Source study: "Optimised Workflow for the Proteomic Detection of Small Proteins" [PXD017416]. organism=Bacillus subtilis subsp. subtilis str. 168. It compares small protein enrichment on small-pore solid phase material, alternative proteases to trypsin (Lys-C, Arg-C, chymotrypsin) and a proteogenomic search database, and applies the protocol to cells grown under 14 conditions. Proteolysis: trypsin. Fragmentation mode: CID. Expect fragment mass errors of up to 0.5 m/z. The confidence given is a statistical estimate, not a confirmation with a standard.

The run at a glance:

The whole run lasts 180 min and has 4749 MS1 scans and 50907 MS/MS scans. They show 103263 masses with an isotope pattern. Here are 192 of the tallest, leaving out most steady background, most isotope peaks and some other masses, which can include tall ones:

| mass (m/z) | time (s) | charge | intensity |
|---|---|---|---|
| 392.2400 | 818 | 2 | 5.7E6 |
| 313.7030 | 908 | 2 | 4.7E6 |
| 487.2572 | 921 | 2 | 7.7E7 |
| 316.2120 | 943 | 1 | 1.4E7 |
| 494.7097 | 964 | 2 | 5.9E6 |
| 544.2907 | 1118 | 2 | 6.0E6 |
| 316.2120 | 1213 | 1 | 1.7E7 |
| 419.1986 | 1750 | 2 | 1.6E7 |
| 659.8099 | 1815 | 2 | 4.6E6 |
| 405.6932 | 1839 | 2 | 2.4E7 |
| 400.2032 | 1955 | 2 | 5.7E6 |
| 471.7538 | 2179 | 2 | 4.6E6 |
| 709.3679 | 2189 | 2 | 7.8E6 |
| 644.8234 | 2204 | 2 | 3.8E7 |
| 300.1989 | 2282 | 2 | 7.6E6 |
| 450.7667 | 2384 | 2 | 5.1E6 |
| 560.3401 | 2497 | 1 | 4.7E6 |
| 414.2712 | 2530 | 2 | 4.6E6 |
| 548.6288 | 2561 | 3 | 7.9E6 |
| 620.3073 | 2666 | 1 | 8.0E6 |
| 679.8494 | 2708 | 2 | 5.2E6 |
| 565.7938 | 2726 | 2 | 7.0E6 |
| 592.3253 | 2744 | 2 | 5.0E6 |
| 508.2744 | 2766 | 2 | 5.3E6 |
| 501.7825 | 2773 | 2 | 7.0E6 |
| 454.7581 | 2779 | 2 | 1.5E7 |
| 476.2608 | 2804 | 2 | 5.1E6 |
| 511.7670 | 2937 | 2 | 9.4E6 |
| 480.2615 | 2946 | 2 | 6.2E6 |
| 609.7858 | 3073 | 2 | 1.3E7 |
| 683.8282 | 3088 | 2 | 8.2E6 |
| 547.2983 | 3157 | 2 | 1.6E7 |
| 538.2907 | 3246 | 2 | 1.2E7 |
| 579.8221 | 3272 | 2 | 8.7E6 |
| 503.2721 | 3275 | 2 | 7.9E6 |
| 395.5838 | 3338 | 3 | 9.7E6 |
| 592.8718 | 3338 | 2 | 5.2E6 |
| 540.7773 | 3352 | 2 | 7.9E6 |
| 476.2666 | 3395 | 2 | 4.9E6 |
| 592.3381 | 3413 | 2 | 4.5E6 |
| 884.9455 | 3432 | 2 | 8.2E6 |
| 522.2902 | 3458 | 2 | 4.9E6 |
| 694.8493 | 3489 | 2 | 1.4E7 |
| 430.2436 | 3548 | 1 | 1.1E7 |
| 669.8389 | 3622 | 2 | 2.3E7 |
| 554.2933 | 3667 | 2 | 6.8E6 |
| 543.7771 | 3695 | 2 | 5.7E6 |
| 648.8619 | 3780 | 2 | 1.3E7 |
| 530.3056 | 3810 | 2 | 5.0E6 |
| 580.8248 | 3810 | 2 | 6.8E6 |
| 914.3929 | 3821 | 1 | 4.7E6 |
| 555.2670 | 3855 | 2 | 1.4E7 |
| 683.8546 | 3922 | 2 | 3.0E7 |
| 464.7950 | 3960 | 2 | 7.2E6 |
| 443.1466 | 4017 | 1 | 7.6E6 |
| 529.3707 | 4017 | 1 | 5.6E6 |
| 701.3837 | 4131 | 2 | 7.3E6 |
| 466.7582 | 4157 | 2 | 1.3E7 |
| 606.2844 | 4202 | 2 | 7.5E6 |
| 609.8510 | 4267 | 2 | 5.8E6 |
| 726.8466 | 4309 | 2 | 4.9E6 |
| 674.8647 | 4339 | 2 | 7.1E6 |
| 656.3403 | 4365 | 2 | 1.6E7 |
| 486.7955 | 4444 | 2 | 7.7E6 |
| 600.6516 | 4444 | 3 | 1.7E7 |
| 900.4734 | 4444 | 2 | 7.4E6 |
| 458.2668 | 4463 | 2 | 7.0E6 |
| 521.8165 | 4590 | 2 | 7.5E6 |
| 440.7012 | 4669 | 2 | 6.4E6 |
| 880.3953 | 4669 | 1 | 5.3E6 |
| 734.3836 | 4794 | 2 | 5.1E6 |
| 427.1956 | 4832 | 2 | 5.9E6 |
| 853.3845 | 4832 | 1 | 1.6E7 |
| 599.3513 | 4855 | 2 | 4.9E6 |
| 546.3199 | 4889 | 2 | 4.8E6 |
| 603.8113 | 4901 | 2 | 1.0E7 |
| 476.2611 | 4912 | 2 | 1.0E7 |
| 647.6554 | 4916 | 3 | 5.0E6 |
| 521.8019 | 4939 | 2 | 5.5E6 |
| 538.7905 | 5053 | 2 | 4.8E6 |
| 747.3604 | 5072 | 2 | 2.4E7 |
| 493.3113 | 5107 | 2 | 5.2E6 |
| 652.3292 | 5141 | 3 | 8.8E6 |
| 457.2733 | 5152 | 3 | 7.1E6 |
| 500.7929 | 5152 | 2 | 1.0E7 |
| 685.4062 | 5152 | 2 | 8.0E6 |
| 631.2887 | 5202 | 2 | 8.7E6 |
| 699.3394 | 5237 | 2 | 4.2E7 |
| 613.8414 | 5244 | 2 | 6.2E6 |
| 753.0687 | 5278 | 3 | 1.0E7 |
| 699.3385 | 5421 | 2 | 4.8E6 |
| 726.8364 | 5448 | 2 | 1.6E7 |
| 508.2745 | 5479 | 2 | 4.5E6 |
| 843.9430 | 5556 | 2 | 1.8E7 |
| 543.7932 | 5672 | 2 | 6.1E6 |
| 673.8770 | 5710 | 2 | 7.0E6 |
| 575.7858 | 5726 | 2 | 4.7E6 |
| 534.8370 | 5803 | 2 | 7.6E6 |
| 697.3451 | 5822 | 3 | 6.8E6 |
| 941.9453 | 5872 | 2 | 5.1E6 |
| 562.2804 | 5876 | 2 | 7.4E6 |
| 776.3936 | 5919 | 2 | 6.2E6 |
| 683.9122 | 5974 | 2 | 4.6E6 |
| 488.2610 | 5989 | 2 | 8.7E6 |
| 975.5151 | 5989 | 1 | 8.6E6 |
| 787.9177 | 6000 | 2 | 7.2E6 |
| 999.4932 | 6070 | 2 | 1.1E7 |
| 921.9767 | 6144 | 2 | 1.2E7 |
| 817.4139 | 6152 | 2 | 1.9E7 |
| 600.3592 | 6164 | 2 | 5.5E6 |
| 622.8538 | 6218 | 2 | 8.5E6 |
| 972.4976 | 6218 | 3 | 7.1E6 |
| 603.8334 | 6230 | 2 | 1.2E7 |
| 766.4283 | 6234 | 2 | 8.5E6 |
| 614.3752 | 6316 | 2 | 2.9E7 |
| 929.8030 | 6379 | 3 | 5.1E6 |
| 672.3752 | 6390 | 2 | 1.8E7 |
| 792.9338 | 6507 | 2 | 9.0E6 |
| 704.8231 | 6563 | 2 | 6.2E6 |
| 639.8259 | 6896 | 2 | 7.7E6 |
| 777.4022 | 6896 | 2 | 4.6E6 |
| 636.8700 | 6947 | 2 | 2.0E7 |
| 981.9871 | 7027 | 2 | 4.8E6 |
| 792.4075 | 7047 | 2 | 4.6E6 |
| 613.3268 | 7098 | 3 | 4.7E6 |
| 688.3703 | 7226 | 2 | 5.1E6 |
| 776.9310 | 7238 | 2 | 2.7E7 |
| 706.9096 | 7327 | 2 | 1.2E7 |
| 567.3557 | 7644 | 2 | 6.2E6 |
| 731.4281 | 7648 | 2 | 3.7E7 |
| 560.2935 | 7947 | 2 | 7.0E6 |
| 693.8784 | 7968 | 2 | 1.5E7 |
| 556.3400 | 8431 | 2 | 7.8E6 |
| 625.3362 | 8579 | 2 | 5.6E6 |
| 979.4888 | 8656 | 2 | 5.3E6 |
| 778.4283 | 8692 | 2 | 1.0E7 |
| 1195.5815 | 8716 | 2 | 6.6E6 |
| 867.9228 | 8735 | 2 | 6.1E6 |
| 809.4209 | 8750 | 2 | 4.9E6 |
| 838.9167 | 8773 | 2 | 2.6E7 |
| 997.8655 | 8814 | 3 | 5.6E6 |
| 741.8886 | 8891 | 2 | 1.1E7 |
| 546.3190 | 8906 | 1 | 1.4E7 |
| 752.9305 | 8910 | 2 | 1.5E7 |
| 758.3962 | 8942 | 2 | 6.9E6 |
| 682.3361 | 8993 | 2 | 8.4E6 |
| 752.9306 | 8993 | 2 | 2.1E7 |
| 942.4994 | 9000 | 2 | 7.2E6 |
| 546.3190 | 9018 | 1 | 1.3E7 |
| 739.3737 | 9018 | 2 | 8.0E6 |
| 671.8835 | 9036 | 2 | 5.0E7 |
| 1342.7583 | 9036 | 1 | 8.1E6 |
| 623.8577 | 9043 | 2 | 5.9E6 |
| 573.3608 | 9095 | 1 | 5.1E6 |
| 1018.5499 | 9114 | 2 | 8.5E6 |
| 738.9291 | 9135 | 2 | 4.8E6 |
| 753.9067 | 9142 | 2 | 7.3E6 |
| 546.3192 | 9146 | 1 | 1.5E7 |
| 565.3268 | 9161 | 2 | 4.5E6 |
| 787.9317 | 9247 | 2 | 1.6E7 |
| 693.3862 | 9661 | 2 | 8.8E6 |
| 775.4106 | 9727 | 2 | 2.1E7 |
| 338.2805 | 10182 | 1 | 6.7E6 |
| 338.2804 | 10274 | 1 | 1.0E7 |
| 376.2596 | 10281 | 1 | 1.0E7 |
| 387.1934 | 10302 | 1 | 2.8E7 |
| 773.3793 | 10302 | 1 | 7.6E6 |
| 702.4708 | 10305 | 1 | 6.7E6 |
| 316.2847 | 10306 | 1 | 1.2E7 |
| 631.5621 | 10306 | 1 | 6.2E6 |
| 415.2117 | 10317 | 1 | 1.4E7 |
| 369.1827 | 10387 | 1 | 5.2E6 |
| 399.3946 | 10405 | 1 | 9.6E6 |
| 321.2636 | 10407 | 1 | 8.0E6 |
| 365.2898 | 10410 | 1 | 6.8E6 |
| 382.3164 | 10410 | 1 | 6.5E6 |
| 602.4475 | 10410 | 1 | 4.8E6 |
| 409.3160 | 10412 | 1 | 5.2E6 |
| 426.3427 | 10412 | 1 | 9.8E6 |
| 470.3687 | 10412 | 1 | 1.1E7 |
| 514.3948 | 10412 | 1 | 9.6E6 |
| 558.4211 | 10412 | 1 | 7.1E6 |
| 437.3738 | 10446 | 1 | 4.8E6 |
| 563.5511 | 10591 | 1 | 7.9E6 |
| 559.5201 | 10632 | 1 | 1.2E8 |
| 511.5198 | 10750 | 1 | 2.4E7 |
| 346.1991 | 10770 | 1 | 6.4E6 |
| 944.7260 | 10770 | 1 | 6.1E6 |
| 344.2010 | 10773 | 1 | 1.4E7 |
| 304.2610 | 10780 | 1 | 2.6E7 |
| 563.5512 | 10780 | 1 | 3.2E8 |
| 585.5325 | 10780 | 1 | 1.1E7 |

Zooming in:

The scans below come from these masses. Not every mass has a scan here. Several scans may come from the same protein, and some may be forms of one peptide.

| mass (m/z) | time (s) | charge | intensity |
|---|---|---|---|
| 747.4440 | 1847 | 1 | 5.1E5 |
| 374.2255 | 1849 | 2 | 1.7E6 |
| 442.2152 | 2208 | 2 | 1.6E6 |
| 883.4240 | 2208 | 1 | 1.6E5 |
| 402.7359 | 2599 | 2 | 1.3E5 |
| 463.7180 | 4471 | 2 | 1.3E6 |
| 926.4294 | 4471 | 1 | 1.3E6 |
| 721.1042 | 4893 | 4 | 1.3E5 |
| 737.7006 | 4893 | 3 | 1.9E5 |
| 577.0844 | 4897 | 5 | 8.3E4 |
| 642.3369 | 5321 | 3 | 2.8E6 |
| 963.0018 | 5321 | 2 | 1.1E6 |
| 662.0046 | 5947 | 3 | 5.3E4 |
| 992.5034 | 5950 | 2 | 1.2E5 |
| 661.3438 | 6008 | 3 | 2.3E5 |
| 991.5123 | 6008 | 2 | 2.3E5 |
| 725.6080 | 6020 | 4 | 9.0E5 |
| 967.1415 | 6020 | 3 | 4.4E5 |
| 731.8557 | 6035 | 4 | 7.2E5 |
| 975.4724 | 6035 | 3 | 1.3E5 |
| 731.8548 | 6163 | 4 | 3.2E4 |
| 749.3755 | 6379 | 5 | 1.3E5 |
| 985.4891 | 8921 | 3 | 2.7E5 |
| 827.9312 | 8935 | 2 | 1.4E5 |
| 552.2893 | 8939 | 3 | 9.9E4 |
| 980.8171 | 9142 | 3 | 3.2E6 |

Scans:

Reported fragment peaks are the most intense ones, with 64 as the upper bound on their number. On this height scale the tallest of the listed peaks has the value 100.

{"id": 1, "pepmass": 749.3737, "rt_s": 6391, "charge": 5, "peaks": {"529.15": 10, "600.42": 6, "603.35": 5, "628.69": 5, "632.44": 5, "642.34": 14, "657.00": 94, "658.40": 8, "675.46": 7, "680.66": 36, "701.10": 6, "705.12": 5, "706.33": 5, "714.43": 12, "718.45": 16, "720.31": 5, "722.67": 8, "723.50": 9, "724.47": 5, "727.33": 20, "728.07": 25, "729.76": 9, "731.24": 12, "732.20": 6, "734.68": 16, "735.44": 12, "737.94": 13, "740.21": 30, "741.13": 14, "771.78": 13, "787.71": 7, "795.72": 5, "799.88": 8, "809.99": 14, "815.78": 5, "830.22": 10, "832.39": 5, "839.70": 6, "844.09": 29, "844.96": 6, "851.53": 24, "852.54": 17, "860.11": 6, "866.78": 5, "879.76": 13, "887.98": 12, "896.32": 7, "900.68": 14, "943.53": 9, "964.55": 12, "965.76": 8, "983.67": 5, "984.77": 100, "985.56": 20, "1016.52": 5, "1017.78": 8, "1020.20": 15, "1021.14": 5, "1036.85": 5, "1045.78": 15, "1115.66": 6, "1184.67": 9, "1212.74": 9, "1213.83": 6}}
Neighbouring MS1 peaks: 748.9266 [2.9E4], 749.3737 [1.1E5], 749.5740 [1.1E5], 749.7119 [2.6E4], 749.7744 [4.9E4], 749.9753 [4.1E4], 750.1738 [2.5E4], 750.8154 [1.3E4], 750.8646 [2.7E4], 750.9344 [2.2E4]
Proposed sequence: EC(+57.02)QELVERTGIDC(+57.02)LAPALGSVHGPYKGEPNLGFK as its M+1 isotope
Confidence: 90%
Other possibilities: none found
Protein: Probable fructose-bisphosphate aldolase (fbaA, P13243)
Explained peaks:
b4-H2O 529.15
b5-H2O 642.34
y19+++ 657.00
y6 675.46
y20+++ 680.66
y13++ 722.67
y22+++ or y14++ 771.78
y23+++ 809.99
y16++ 844.09
b15++ 887.98
y17++ 900.68
y19++ 984.77
y20++ 1020.20

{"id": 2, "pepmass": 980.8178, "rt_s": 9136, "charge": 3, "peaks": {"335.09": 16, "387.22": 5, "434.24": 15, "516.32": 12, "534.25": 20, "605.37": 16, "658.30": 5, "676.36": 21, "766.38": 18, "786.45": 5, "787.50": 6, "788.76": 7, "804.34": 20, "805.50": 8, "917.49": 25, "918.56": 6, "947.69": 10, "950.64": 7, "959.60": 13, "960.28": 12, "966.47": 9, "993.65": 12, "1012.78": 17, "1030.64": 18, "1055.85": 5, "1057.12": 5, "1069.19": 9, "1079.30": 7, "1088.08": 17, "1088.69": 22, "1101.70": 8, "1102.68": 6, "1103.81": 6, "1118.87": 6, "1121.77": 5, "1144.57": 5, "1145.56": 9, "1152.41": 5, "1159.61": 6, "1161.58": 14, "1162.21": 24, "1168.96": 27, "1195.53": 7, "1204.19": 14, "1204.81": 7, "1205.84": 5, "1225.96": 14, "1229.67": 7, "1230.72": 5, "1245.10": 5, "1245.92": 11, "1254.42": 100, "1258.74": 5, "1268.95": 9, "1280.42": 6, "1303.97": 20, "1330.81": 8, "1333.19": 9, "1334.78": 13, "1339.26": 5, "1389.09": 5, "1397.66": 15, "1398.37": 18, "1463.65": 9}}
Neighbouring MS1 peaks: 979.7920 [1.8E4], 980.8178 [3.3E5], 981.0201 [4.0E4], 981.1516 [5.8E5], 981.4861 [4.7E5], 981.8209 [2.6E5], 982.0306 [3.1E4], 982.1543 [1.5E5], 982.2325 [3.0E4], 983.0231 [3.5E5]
Proposed sequence: (+43.01)-GYAVGQFNLNNLEFTQAILQAAEEEK
Confidence: 80%
Other possibilities: none found
Protein: Probable fructose-bisphosphate aldolase (fbaA, P13243), if the peptide is right
Explained peaks:
b3 335.09
y3-H2O 387.22
b4 434.24
y4 534.25
y5 605.37
y6-H2O 658.30
y6 676.36
b7 766.38
y7-H2O 786.45
y7-NH3 787.50
y7 804.34
y7 isotope 805.50
y8 917.49
y8 isotope 918.56
b9 993.65
b18++ 1012.78
y9 1030.64
b19++ 1069.19
y19++ 1088.08
y10 1101.70
y10 isotope 1102.68
b21-H2O++ 1159.61
y20++ 1161.58
b21++ 1168.96
b22++ 1204.19
y21++ 1225.96
y11 1229.67
y11 isotope 1230.72
y22++ 1254.42
b23++ 1268.95
y23++ 1303.97
y12 1330.81
b24++ 1333.19
b12 1334.78
y24++ 1339.26
b25++ 1397.66
b13 1463.65

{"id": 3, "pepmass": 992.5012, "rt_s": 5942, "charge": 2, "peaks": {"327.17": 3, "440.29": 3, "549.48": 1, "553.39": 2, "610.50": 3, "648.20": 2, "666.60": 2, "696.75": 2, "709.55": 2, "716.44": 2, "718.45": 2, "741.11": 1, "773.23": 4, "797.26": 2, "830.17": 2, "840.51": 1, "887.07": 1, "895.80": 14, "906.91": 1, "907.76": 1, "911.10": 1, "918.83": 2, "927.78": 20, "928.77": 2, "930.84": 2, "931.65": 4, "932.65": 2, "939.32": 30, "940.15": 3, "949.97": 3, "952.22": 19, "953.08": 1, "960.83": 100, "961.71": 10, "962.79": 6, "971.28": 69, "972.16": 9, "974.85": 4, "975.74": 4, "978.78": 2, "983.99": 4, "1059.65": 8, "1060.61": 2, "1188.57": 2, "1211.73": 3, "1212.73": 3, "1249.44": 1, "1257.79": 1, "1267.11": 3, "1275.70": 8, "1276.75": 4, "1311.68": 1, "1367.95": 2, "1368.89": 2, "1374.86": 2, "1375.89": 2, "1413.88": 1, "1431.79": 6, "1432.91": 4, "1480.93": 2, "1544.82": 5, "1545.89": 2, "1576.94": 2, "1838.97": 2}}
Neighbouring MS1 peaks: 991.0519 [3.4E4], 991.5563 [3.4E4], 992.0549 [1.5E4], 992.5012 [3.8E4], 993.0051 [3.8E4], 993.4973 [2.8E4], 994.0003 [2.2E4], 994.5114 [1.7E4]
Proposed sequence: (+43.01)-SPVILGVSEGAGRYM(+15.99)GGFK
Confidence: 85%
Other possibilities: none found
Protein: Probable fructose-bisphosphate aldolase (fbaA, P13243)
Explained peaks:
b3 327.17
b4 440.29
b6 610.50
b7 709.55
y6 718.45
y15++ 773.23
y18++ 927.78
y8 931.65
y8 isotope 932.65
y10 1059.65
y10 isotope 1060.61
y11 1188.57
y12 1275.70
y12 isotope 1276.75
y14 1431.79
y14 isotope 1432.91
y15 1544.82
y15 isotope 1545.89
b15 1576.94

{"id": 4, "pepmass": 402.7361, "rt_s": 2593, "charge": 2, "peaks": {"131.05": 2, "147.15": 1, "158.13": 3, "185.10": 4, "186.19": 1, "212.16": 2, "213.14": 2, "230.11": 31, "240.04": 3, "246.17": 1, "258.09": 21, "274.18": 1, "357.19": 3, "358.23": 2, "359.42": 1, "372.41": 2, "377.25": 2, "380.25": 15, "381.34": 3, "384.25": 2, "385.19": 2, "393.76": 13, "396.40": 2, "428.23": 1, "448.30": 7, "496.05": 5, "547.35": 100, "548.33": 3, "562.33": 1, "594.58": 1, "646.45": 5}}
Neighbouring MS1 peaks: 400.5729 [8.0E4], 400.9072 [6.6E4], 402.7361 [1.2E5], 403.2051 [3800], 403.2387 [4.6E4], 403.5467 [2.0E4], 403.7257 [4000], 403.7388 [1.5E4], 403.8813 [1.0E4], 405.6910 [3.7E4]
Proposed sequence: (+57.02)-TVVAMVK
Confidence: 80%
Other possibilities: none found
Protein: Probable fructose-bisphosphate aldolase (fbaA, P13243), if the peptide is right
Explained peaks:
y1 147.15
a2 230.11
b2-H2O 240.04
y2 246.17
b2 258.09
b3 357.19
y3 377.25
prec-H2O++ 393.76
b4 428.23
y4 448.30
y5 547.35
y5 isotope 548.33
y6 646.45

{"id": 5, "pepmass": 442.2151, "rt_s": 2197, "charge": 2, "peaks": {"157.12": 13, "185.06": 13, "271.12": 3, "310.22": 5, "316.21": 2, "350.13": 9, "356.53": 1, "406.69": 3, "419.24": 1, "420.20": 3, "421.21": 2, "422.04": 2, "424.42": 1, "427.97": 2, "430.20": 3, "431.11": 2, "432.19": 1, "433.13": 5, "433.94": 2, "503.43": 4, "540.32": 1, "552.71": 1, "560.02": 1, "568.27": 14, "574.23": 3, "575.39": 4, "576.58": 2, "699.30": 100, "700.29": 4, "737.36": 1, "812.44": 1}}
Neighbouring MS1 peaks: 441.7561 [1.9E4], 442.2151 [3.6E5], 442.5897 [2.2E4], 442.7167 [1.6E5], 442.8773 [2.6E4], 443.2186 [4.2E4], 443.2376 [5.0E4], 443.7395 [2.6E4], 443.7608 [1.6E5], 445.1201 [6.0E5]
Proposed sequence: ALMEEYK
Confidence: 99%
Other possibilities: none found
Protein: Probable fructose-bisphosphate aldolase (fbaA, P13243)
Explained peaks:
a2 157.12
b2 185.06
y2 310.22
b3 316.21
y5++ 350.13
y6++ 406.69
prec-H2O++ 433.13
y4 568.27
b5 574.23
y5 699.30
y5 isotope 700.29
b6 737.36

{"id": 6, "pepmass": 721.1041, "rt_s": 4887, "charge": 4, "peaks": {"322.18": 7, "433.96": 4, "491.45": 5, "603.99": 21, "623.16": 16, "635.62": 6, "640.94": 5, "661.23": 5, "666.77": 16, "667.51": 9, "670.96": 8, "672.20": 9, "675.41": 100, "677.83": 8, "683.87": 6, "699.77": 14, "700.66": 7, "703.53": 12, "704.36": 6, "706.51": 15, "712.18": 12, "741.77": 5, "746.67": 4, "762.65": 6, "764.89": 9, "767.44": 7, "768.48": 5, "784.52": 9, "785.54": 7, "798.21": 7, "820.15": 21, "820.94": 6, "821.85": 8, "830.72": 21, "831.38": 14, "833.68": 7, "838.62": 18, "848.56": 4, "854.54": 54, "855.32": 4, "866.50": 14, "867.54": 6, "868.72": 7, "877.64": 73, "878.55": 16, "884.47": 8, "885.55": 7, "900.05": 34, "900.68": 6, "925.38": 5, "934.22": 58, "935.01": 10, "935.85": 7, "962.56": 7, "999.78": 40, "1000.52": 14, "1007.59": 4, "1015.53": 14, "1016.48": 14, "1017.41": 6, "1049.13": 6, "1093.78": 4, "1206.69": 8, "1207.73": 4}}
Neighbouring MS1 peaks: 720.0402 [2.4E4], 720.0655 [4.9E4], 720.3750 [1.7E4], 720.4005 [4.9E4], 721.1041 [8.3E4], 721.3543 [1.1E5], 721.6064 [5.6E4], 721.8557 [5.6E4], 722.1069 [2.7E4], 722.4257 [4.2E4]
Proposed sequence: AIHAGFTSVMIDASHHPFEENVATTAK
Confidence: 99%
Other possibilities: none found
Protein: Probable fructose-bisphosphate aldolase (fbaA, P13243)
Explained peaks:
b3 322.18
y5 491.45
y11++ 603.99
y17+++ 623.16
y18+++ 666.77
y19+++ 699.77
b21+++ 764.89
b8-H2O 767.44
y14++ 784.52
y15++ 820.15
y23+++ 830.72
b16++ 838.62
y24+++ 854.54
b9-H2O 866.50
b9-H2O isotope 867.54
y16++ 877.64
b9 884.47
y25+++ 900.05
y17++ 934.22
y9 962.56
y18++ 999.78
b10 1015.53
y19++ 1049.13
y11 1206.69
y11 isotope 1207.73

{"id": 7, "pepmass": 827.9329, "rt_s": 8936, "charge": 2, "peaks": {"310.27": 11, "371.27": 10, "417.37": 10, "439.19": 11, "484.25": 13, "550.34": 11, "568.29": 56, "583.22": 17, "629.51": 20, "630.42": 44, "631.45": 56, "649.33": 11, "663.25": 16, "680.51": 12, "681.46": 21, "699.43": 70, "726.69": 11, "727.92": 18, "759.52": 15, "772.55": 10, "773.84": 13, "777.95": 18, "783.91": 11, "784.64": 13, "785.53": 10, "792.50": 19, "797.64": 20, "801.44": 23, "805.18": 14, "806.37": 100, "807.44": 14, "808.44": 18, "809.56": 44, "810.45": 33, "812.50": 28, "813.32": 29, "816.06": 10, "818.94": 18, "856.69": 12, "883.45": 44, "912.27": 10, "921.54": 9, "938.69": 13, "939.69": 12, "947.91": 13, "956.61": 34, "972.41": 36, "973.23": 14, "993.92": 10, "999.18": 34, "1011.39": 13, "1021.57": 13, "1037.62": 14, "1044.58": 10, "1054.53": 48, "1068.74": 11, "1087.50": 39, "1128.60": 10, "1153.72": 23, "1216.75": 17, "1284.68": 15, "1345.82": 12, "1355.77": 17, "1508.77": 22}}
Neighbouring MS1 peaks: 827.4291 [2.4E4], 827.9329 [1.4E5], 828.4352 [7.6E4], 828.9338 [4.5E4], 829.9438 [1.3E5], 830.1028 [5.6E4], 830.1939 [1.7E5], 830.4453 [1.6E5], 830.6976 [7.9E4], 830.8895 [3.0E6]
Against scan 5, the neutral mass is about 771.44 Da heavier. Shared peaks include that scan's y2, y4 and y5. Moved by the same mass: that scan's b2 to 956.61 (b9 here), b3 to 1087.50 (b10 here), b5 to 1345.82 (b12 here), b6 to 1508.77 (b13 here).
Proposed sequence: TVVAMVK(+43.01)ALMEEYK
Confidence: 90%
Other possibilities: none found
Protein: Probable fructose-bisphosphate aldolase (fbaA, P13243)
Explained peaks:
y2 310.27
b4 371.27
y3 439.19
b5-H2O 484.25
y4 568.29
y5 699.43
y12++ 727.92
b7 772.55
y6 812.50
prec-H2O++ 818.94
y7 883.45
b9 956.61
y8 1054.53
b10 1087.50
y9 1153.72
b11 1216.75
y10 1284.68
b12 1345.82
y11 1355.77
b13 1508.77

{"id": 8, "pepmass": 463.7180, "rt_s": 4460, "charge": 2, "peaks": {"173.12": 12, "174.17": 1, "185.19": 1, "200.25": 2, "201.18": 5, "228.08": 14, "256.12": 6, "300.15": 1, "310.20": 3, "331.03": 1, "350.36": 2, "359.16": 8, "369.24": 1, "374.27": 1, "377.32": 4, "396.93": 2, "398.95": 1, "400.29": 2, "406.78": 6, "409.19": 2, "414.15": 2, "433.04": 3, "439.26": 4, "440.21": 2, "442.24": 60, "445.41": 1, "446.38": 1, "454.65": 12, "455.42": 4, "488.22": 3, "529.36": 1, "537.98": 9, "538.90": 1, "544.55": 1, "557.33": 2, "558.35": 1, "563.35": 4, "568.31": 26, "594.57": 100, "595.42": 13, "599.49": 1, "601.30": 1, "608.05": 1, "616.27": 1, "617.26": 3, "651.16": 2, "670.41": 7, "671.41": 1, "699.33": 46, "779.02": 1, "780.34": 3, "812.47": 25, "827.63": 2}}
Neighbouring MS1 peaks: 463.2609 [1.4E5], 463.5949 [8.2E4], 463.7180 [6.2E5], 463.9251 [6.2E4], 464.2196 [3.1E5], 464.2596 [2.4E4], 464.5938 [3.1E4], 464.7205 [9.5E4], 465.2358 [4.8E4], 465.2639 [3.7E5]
Compared with scan 5, this peptide measures about 43.01 Da heavier. Recurring here: scan 5's y2, y4, y5 and y6++. Moved by the same mass: scan 5's b2 to 228.08, b3 to 359.16, b5 to 617.26, b6 to 780.34.
Proposed sequence: (+43.01)-ALMEEYK
Confidence: 85%
Other possibilities: none found
Protein: Probable fructose-bisphosphate aldolase (fbaA, P13243)
Explained peaks:
b2 228.08
y2 310.20
b3 359.16
y6++ 406.78
y3 439.26
prec-H2O++ 454.65
b4 488.22
y4 568.31
b5 617.26
y5 699.33
b6 780.34
y6 812.47

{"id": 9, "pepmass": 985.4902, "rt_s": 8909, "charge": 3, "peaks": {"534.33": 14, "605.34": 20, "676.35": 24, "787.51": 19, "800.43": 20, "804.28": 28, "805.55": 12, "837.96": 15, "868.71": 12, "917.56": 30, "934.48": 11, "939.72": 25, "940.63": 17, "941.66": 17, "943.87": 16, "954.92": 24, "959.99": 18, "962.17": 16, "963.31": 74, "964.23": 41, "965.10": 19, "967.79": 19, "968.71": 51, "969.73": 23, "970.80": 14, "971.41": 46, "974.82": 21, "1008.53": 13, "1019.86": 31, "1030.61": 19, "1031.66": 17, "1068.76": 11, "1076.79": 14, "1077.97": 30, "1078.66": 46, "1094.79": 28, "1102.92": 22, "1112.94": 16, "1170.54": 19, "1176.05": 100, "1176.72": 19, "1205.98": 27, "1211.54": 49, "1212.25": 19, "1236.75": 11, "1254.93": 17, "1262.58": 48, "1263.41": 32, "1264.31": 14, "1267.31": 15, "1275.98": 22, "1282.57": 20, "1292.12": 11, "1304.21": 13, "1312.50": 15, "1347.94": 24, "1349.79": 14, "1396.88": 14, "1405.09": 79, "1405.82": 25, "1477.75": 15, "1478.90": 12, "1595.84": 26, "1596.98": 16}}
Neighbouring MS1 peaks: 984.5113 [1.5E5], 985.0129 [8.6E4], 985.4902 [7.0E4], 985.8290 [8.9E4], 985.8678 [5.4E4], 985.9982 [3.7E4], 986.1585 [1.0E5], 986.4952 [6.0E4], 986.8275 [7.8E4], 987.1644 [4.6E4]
Proposed sequence: unidentified

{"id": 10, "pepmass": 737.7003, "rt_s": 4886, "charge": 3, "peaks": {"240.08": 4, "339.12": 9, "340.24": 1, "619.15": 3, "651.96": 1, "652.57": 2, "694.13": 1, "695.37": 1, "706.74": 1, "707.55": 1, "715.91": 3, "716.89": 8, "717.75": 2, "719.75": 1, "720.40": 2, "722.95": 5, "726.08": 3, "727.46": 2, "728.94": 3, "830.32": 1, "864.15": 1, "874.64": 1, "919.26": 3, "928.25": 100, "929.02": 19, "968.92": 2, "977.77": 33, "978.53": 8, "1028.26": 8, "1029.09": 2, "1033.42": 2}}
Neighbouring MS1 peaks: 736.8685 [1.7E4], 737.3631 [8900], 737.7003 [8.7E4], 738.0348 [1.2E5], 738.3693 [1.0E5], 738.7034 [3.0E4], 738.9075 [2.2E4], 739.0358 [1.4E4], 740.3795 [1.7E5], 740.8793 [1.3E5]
Proposed sequence: (+57.02)-VTVPVAIHLDHGSSFESC(+57.02)AK
Confidence: 35%
Other possibilities: none found
Protein: Probable fructose-bisphosphate aldolase (fbaA, P13243), if the peptide is right
Explained peaks:
b2-H2O 240.08
b3-H2O 339.12
y17+++ 619.15
y13-H2O++ 728.94
y17++ 928.25
y18++ 977.77
y19++ 1028.26

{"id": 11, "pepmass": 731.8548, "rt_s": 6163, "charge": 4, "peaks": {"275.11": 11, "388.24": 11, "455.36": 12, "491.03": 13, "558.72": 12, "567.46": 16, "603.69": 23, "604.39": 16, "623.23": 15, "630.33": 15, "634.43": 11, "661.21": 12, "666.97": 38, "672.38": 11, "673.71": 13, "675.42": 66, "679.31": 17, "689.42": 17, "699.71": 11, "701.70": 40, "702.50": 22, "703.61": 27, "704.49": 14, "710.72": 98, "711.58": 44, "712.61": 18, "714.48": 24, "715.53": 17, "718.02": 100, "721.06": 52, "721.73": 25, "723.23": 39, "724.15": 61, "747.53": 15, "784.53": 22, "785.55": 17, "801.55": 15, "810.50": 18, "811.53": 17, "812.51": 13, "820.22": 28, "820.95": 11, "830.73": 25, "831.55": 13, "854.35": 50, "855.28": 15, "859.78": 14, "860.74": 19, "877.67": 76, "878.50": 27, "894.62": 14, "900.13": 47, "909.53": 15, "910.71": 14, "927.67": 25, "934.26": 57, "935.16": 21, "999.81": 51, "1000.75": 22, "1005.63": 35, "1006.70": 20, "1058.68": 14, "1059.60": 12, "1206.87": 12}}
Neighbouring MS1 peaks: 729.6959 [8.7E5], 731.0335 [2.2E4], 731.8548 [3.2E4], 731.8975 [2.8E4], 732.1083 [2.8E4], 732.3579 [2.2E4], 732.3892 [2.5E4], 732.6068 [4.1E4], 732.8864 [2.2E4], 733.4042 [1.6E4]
Proposed sequence: (+43.01)-AIHAGFTSVMIDASHHPFEENVATTAK
Confidence: 45%
Other possibilities: none found
Protein: Probable fructose-bisphosphate aldolase (fbaA, P13243), if the peptide is right
Explained peaks:
y18+++ 666.97
y12++ 672.38
b13++ 679.31
b14++ 723.23
y14++ 784.53
y15++ 820.22
y23+++ 830.73
y24+++ 854.35
b16++ 859.78
y16++ 877.67
b9-H2O 909.53
b9 927.67
y17++ 934.26
y18++ 999.81
b10 1058.68
b10 isotope 1059.60

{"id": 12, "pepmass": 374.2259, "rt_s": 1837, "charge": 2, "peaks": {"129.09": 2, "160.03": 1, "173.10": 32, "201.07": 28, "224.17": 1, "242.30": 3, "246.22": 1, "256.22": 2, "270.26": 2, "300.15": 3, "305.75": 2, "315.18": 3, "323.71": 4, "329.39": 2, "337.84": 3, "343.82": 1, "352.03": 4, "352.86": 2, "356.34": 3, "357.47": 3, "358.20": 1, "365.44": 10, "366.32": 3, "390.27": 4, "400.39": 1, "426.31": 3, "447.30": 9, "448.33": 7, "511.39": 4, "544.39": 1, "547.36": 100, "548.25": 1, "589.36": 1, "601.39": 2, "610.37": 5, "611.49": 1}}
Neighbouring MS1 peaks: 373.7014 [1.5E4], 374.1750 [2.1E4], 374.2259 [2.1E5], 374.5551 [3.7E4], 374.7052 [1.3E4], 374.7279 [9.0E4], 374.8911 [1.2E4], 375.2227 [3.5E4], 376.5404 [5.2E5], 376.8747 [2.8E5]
Proposed sequence: TVVAMVK
Confidence: 98%
Other possibilities: none found
Protein: Probable fructose-bisphosphate aldolase (fbaA, P13243)
Explained peaks:
a2 173.10
b2 201.07
y2 246.22
b3 300.15
y6++ 323.71
prec-H2O++ 365.44
y5 547.36
y5 isotope 548.25
b6 601.39

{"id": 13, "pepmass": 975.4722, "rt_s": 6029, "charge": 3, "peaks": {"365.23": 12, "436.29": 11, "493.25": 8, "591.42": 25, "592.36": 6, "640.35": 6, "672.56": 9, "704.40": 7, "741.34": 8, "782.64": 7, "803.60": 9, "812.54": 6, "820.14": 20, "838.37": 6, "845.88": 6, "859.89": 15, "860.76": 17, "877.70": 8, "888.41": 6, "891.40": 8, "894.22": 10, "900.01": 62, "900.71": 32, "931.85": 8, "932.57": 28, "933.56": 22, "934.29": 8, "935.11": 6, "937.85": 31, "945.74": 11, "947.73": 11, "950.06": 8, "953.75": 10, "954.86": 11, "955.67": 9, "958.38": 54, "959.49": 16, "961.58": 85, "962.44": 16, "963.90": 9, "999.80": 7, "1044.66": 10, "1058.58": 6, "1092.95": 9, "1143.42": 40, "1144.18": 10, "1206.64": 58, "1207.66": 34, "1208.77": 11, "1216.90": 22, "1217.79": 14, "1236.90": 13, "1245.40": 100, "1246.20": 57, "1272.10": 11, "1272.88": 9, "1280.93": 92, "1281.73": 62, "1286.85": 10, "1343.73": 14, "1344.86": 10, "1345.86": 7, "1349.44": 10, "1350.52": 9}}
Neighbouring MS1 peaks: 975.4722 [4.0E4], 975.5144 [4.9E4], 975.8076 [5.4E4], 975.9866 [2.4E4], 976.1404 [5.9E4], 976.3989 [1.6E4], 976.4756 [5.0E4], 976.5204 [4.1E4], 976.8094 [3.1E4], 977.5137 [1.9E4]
Compared with scan 6, this peptide measures about 43.01 Da heavier. Shared peaks include scan 6's y11, y15++, y16++, y17++, y18++ and y25+++. Shifted by that mass, divided by the ion's charge: that scan's b3 to 365.23, b10 to 1058.58, b16++ to 859.89.
Proposed sequence: (+43.01)-AIHAGFTSVMIDASHHPFEENVATTAK
Confidence: 85%
Other possibilities: none found
Protein: Probable fructose-bisphosphate aldolase (fbaA, P13243)
Explained peaks:
b3 365.23
b4 436.29
b5 493.25
b6 640.35
y12++ 672.56
y7 704.40
b15-H2O++ 782.64
y15++ 820.14
b16++ 859.89
y16++ 877.70
y25+++ 900.01
y17++ 934.29
y26+++ 937.85
y18++ 999.80
b10 1058.58
y20++ 1092.95
y21++ 1143.42
y11 1206.64
y11 isotope 1207.66
y22++ 1216.90
y23++ 1245.40
y24++ 1280.93
b12 1286.85
y12 1343.73
y12 isotope 1344.86
y25++ 1349.44

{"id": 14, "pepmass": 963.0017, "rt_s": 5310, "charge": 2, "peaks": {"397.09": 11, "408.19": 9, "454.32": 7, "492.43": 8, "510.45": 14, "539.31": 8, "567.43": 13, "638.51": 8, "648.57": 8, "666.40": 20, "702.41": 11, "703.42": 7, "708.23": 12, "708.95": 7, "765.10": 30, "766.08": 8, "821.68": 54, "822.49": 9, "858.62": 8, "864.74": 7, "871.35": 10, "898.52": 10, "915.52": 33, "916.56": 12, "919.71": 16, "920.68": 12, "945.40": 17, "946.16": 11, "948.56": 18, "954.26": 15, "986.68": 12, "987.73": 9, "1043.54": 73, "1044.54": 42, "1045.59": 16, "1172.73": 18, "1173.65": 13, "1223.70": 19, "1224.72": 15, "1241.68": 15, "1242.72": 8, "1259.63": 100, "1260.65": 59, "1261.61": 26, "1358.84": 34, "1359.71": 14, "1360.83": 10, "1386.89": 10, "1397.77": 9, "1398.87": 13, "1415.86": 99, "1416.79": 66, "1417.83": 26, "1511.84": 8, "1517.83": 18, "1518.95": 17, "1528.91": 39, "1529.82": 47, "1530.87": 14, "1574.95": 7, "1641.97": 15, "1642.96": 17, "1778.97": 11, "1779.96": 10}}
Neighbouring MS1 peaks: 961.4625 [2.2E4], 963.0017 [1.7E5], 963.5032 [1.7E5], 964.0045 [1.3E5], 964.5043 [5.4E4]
Proposed sequence: SPVILGVSEGAGRYMGGFK
Confidence: 99%
Other possibilities: none found
Protein: Probable fructose-bisphosphate aldolase (fbaA, P13243)
Explained peaks:
y4 408.19
b5-H2O 492.43
b5 510.45
y5 539.31
b6 567.43
a7 638.51
b7-H2O 648.57
b7 666.40
y6 702.41
y15++ 765.10
y16++ 821.68
y7 858.62
y17++ 871.35
y8-NH3 898.52
y8 915.52
y8 isotope 916.56
y18++ 919.71
prec-H2O++ 954.26
y9 986.68
y9 isotope 987.73
y10 1043.54
y10 isotope 1044.54
y11 1172.73
y11 isotope 1173.65
b13 1223.70
b13 isotope 1224.72
y12-H2O 1241.68
y12-H2O isotope 1242.72
y12 1259.63
y12 isotope 1260.65
y13 1358.84
y13 isotope 1359.71
b14 1386.89
y14-H2O 1397.77
y14 1415.86
y14 isotope 1416.79
y15-NH3 1511.84
b15 1517.83
b15 isotope 1518.95
y15 1528.91
b16 1574.95
y16 1641.97
y16 isotope 1642.96
b18 1778.97
b18 isotope 1779.96

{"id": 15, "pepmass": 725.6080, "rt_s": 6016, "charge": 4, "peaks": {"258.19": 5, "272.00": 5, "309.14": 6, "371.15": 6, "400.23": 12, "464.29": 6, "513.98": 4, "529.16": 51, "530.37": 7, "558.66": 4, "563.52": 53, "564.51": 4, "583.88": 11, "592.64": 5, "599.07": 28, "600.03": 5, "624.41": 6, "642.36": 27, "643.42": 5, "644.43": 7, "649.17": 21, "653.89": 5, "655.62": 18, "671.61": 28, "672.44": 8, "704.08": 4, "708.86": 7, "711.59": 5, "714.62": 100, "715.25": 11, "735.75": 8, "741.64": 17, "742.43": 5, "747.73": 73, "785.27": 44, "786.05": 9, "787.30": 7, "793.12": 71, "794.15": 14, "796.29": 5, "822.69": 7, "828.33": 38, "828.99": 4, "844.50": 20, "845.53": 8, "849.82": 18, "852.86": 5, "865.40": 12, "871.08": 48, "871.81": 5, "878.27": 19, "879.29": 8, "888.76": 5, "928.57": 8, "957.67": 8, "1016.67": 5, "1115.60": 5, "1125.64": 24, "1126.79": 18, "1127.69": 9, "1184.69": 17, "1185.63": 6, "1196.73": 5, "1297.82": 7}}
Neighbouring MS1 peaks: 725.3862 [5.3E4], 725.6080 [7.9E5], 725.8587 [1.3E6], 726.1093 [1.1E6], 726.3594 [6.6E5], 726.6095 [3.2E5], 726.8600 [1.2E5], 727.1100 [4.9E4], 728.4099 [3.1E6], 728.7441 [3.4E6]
Proposed sequence: EC(+57.02)QELVERTGIDC(+57.02)LAPALGSVHGPYK
Confidence: 99%
Other possibilities: none found
Protein: Probable fructose-bisphosphate aldolase (fbaA, P13243)
Explained peaks:
b2-H2O 272.00
b3-H2O 400.23
y4 464.29
y15+++ or b4-H2O 529.16
y11++ 563.52
y12++ 599.07
b5-H2O 642.36
b5-H2O isotope 643.42
y13++ 655.62
y19+++ 671.61
y20+++ 714.62
y21+++ 747.73
y22+++ 785.27
y15++ 793.12
y23+++ 828.33
y8 844.50
y8 isotope 845.53
y16++ 849.82
y24+++ 871.08
y17++ 878.27
y18++ 928.57
y9 957.67
y11 1125.64
y11 isotope 1126.79
y12 1196.73

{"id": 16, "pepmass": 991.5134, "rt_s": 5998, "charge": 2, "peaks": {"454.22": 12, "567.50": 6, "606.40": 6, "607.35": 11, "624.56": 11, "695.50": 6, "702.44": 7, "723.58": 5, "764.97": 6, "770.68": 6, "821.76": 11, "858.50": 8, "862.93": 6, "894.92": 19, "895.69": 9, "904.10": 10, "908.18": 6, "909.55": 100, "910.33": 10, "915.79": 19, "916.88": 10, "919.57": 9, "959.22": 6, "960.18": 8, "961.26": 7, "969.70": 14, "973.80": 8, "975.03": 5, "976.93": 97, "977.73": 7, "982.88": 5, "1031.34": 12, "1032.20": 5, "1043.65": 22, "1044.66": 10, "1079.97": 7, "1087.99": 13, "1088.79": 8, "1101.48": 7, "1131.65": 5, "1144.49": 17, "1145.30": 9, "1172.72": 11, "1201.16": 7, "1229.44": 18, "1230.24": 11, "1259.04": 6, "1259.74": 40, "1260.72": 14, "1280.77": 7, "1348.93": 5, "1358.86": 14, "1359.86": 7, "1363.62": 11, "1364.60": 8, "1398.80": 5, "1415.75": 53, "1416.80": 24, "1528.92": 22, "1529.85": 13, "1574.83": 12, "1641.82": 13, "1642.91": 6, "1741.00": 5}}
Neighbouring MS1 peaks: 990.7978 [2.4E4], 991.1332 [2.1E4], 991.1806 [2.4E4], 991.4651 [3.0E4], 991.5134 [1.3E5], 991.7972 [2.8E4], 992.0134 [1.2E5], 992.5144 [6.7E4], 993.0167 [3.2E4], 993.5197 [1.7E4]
Compared with scan 14, the neutral mass is about 57.02 Da heavier. Shared peaks include that scan's y12, y13, y14, y15, y15++, y16, y16++ and y18++. Shifted by that mass: that scan's b5 to 567.50, b6 to 624.56, b7 to 723.58, b13 to 1280.77, b15 to 1574.83.
Proposed sequence: (+57.02)-SPVILGVSEGAGRYMGGFK
Confidence: 85%
Other possibilities: none found
Protein: Probable fructose-bisphosphate aldolase (fbaA, P13243)
Explained peaks:
b4 454.22
b5 567.50
b6-H2O 606.40
b6 624.56
a7 695.50
y6 702.44
b7 723.58
y15++ 764.97
y16++ 821.76
y7 858.50
b18-H2O++ 909.55
y8 915.79
y8 isotope 916.88
y18++ 919.57
y9-NH3 969.70
prec-H2O++ 982.88
y10 1043.65
y10 isotope 1044.66
y11 1172.72
y12 1259.74
y12 isotope 1260.72
b13 1280.77
y13 1358.86
y13 isotope 1359.86
y14-NH3 1398.80
y14 1415.75
y14 isotope 1416.80
y15 1528.92
y15 isotope 1529.85
b15 1574.83
y16 1641.82
y16 isotope 1642.91
y17 1741.00

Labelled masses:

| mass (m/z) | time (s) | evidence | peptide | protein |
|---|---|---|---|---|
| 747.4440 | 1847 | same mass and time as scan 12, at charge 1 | TVVAMVK | fbaA |
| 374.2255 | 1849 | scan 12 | TVVAMVK | fbaA |
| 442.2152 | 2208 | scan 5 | ALMEEYK | fbaA |
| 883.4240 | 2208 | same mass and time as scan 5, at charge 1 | ALMEEYK | fbaA |
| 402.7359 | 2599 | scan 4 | (+57.02)-TVVAMVK (uncertain) | fbaA, if the peptide is right |
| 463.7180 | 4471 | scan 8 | (+43.01)-ALMEEYK | fbaA |
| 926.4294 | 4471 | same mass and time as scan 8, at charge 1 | (+43.01)-ALMEEYK | fbaA |
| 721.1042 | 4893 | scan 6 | AIHAGFTSVMIDASHHPFEENVATTAK | fbaA |
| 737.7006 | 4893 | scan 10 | (+57.02)-VTVPVAIHLDHGSSFESC(+57.02)AK (only a guess) | fbaA, if the peptide is right |
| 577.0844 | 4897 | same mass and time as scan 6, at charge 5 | AIHAGFTSVMIDASHHPFEENVATTAK | fbaA |
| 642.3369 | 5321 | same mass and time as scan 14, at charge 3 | SPVILGVSEGAGRYMGGFK | fbaA |
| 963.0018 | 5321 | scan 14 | SPVILGVSEGAGRYMGGFK | fbaA |
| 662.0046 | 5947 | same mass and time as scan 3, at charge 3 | (+43.01)-SPVILGVSEGAGRYM(+15.99)GGFK | fbaA |
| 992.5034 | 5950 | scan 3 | (+43.01)-SPVILGVSEGAGRYM(+15.99)GGFK | fbaA |
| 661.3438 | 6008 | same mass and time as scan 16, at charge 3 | (+57.02)-SPVILGVSEGAGRYMGGFK | fbaA |
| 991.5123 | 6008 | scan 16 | (+57.02)-SPVILGVSEGAGRYMGGFK | fbaA |
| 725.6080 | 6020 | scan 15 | EC(+57.02)QELVERTGIDC(+57.02)LAPALGSVHGPYK | fbaA |
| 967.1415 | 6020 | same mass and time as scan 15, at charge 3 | EC(+57.02)QELVERTGIDC(+57.02)LAPALGSVHGPYK | fbaA |
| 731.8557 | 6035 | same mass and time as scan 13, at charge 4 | (+43.01)-AIHAGFTSVMIDASHHPFEENVATTAK | fbaA |
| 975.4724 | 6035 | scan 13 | (+43.01)-AIHAGFTSVMIDASHHPFEENVATTAK | fbaA |
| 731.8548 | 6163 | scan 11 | (+43.01)-AIHAGFTSVMIDASHHPFEENVATTAK (only a guess) | fbaA, if the peptide is right |
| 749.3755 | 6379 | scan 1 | EC(+57.02)QELVERTGIDC(+57.02)LAPALGSVHGPYKGEPNLGFK as its M+1 isotope | fbaA |
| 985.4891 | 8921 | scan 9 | unassigned | - |
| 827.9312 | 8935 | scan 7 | TVVAMVK(+43.01)ALMEEYK | fbaA |
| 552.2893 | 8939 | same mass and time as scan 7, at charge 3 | TVVAMVK(+43.01)ALMEEYK | fbaA |
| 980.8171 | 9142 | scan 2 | (+43.01)-GYAVGQFNLNNLEFTQAILQAAEEEK (uncertain) | fbaA, if the peptide is right |

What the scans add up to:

- Scans 1, 3, 5, 6, 7, 8, 12, 13, 14, 15 and 16: 7 peptides of Probable fructose-bisphosphate aldolase (fbaA, P13243). These scans cover residues 43-75, 96-122 and 160-193 of its 285 residues. Scans 2, 4, 10 and 11 may belong here too.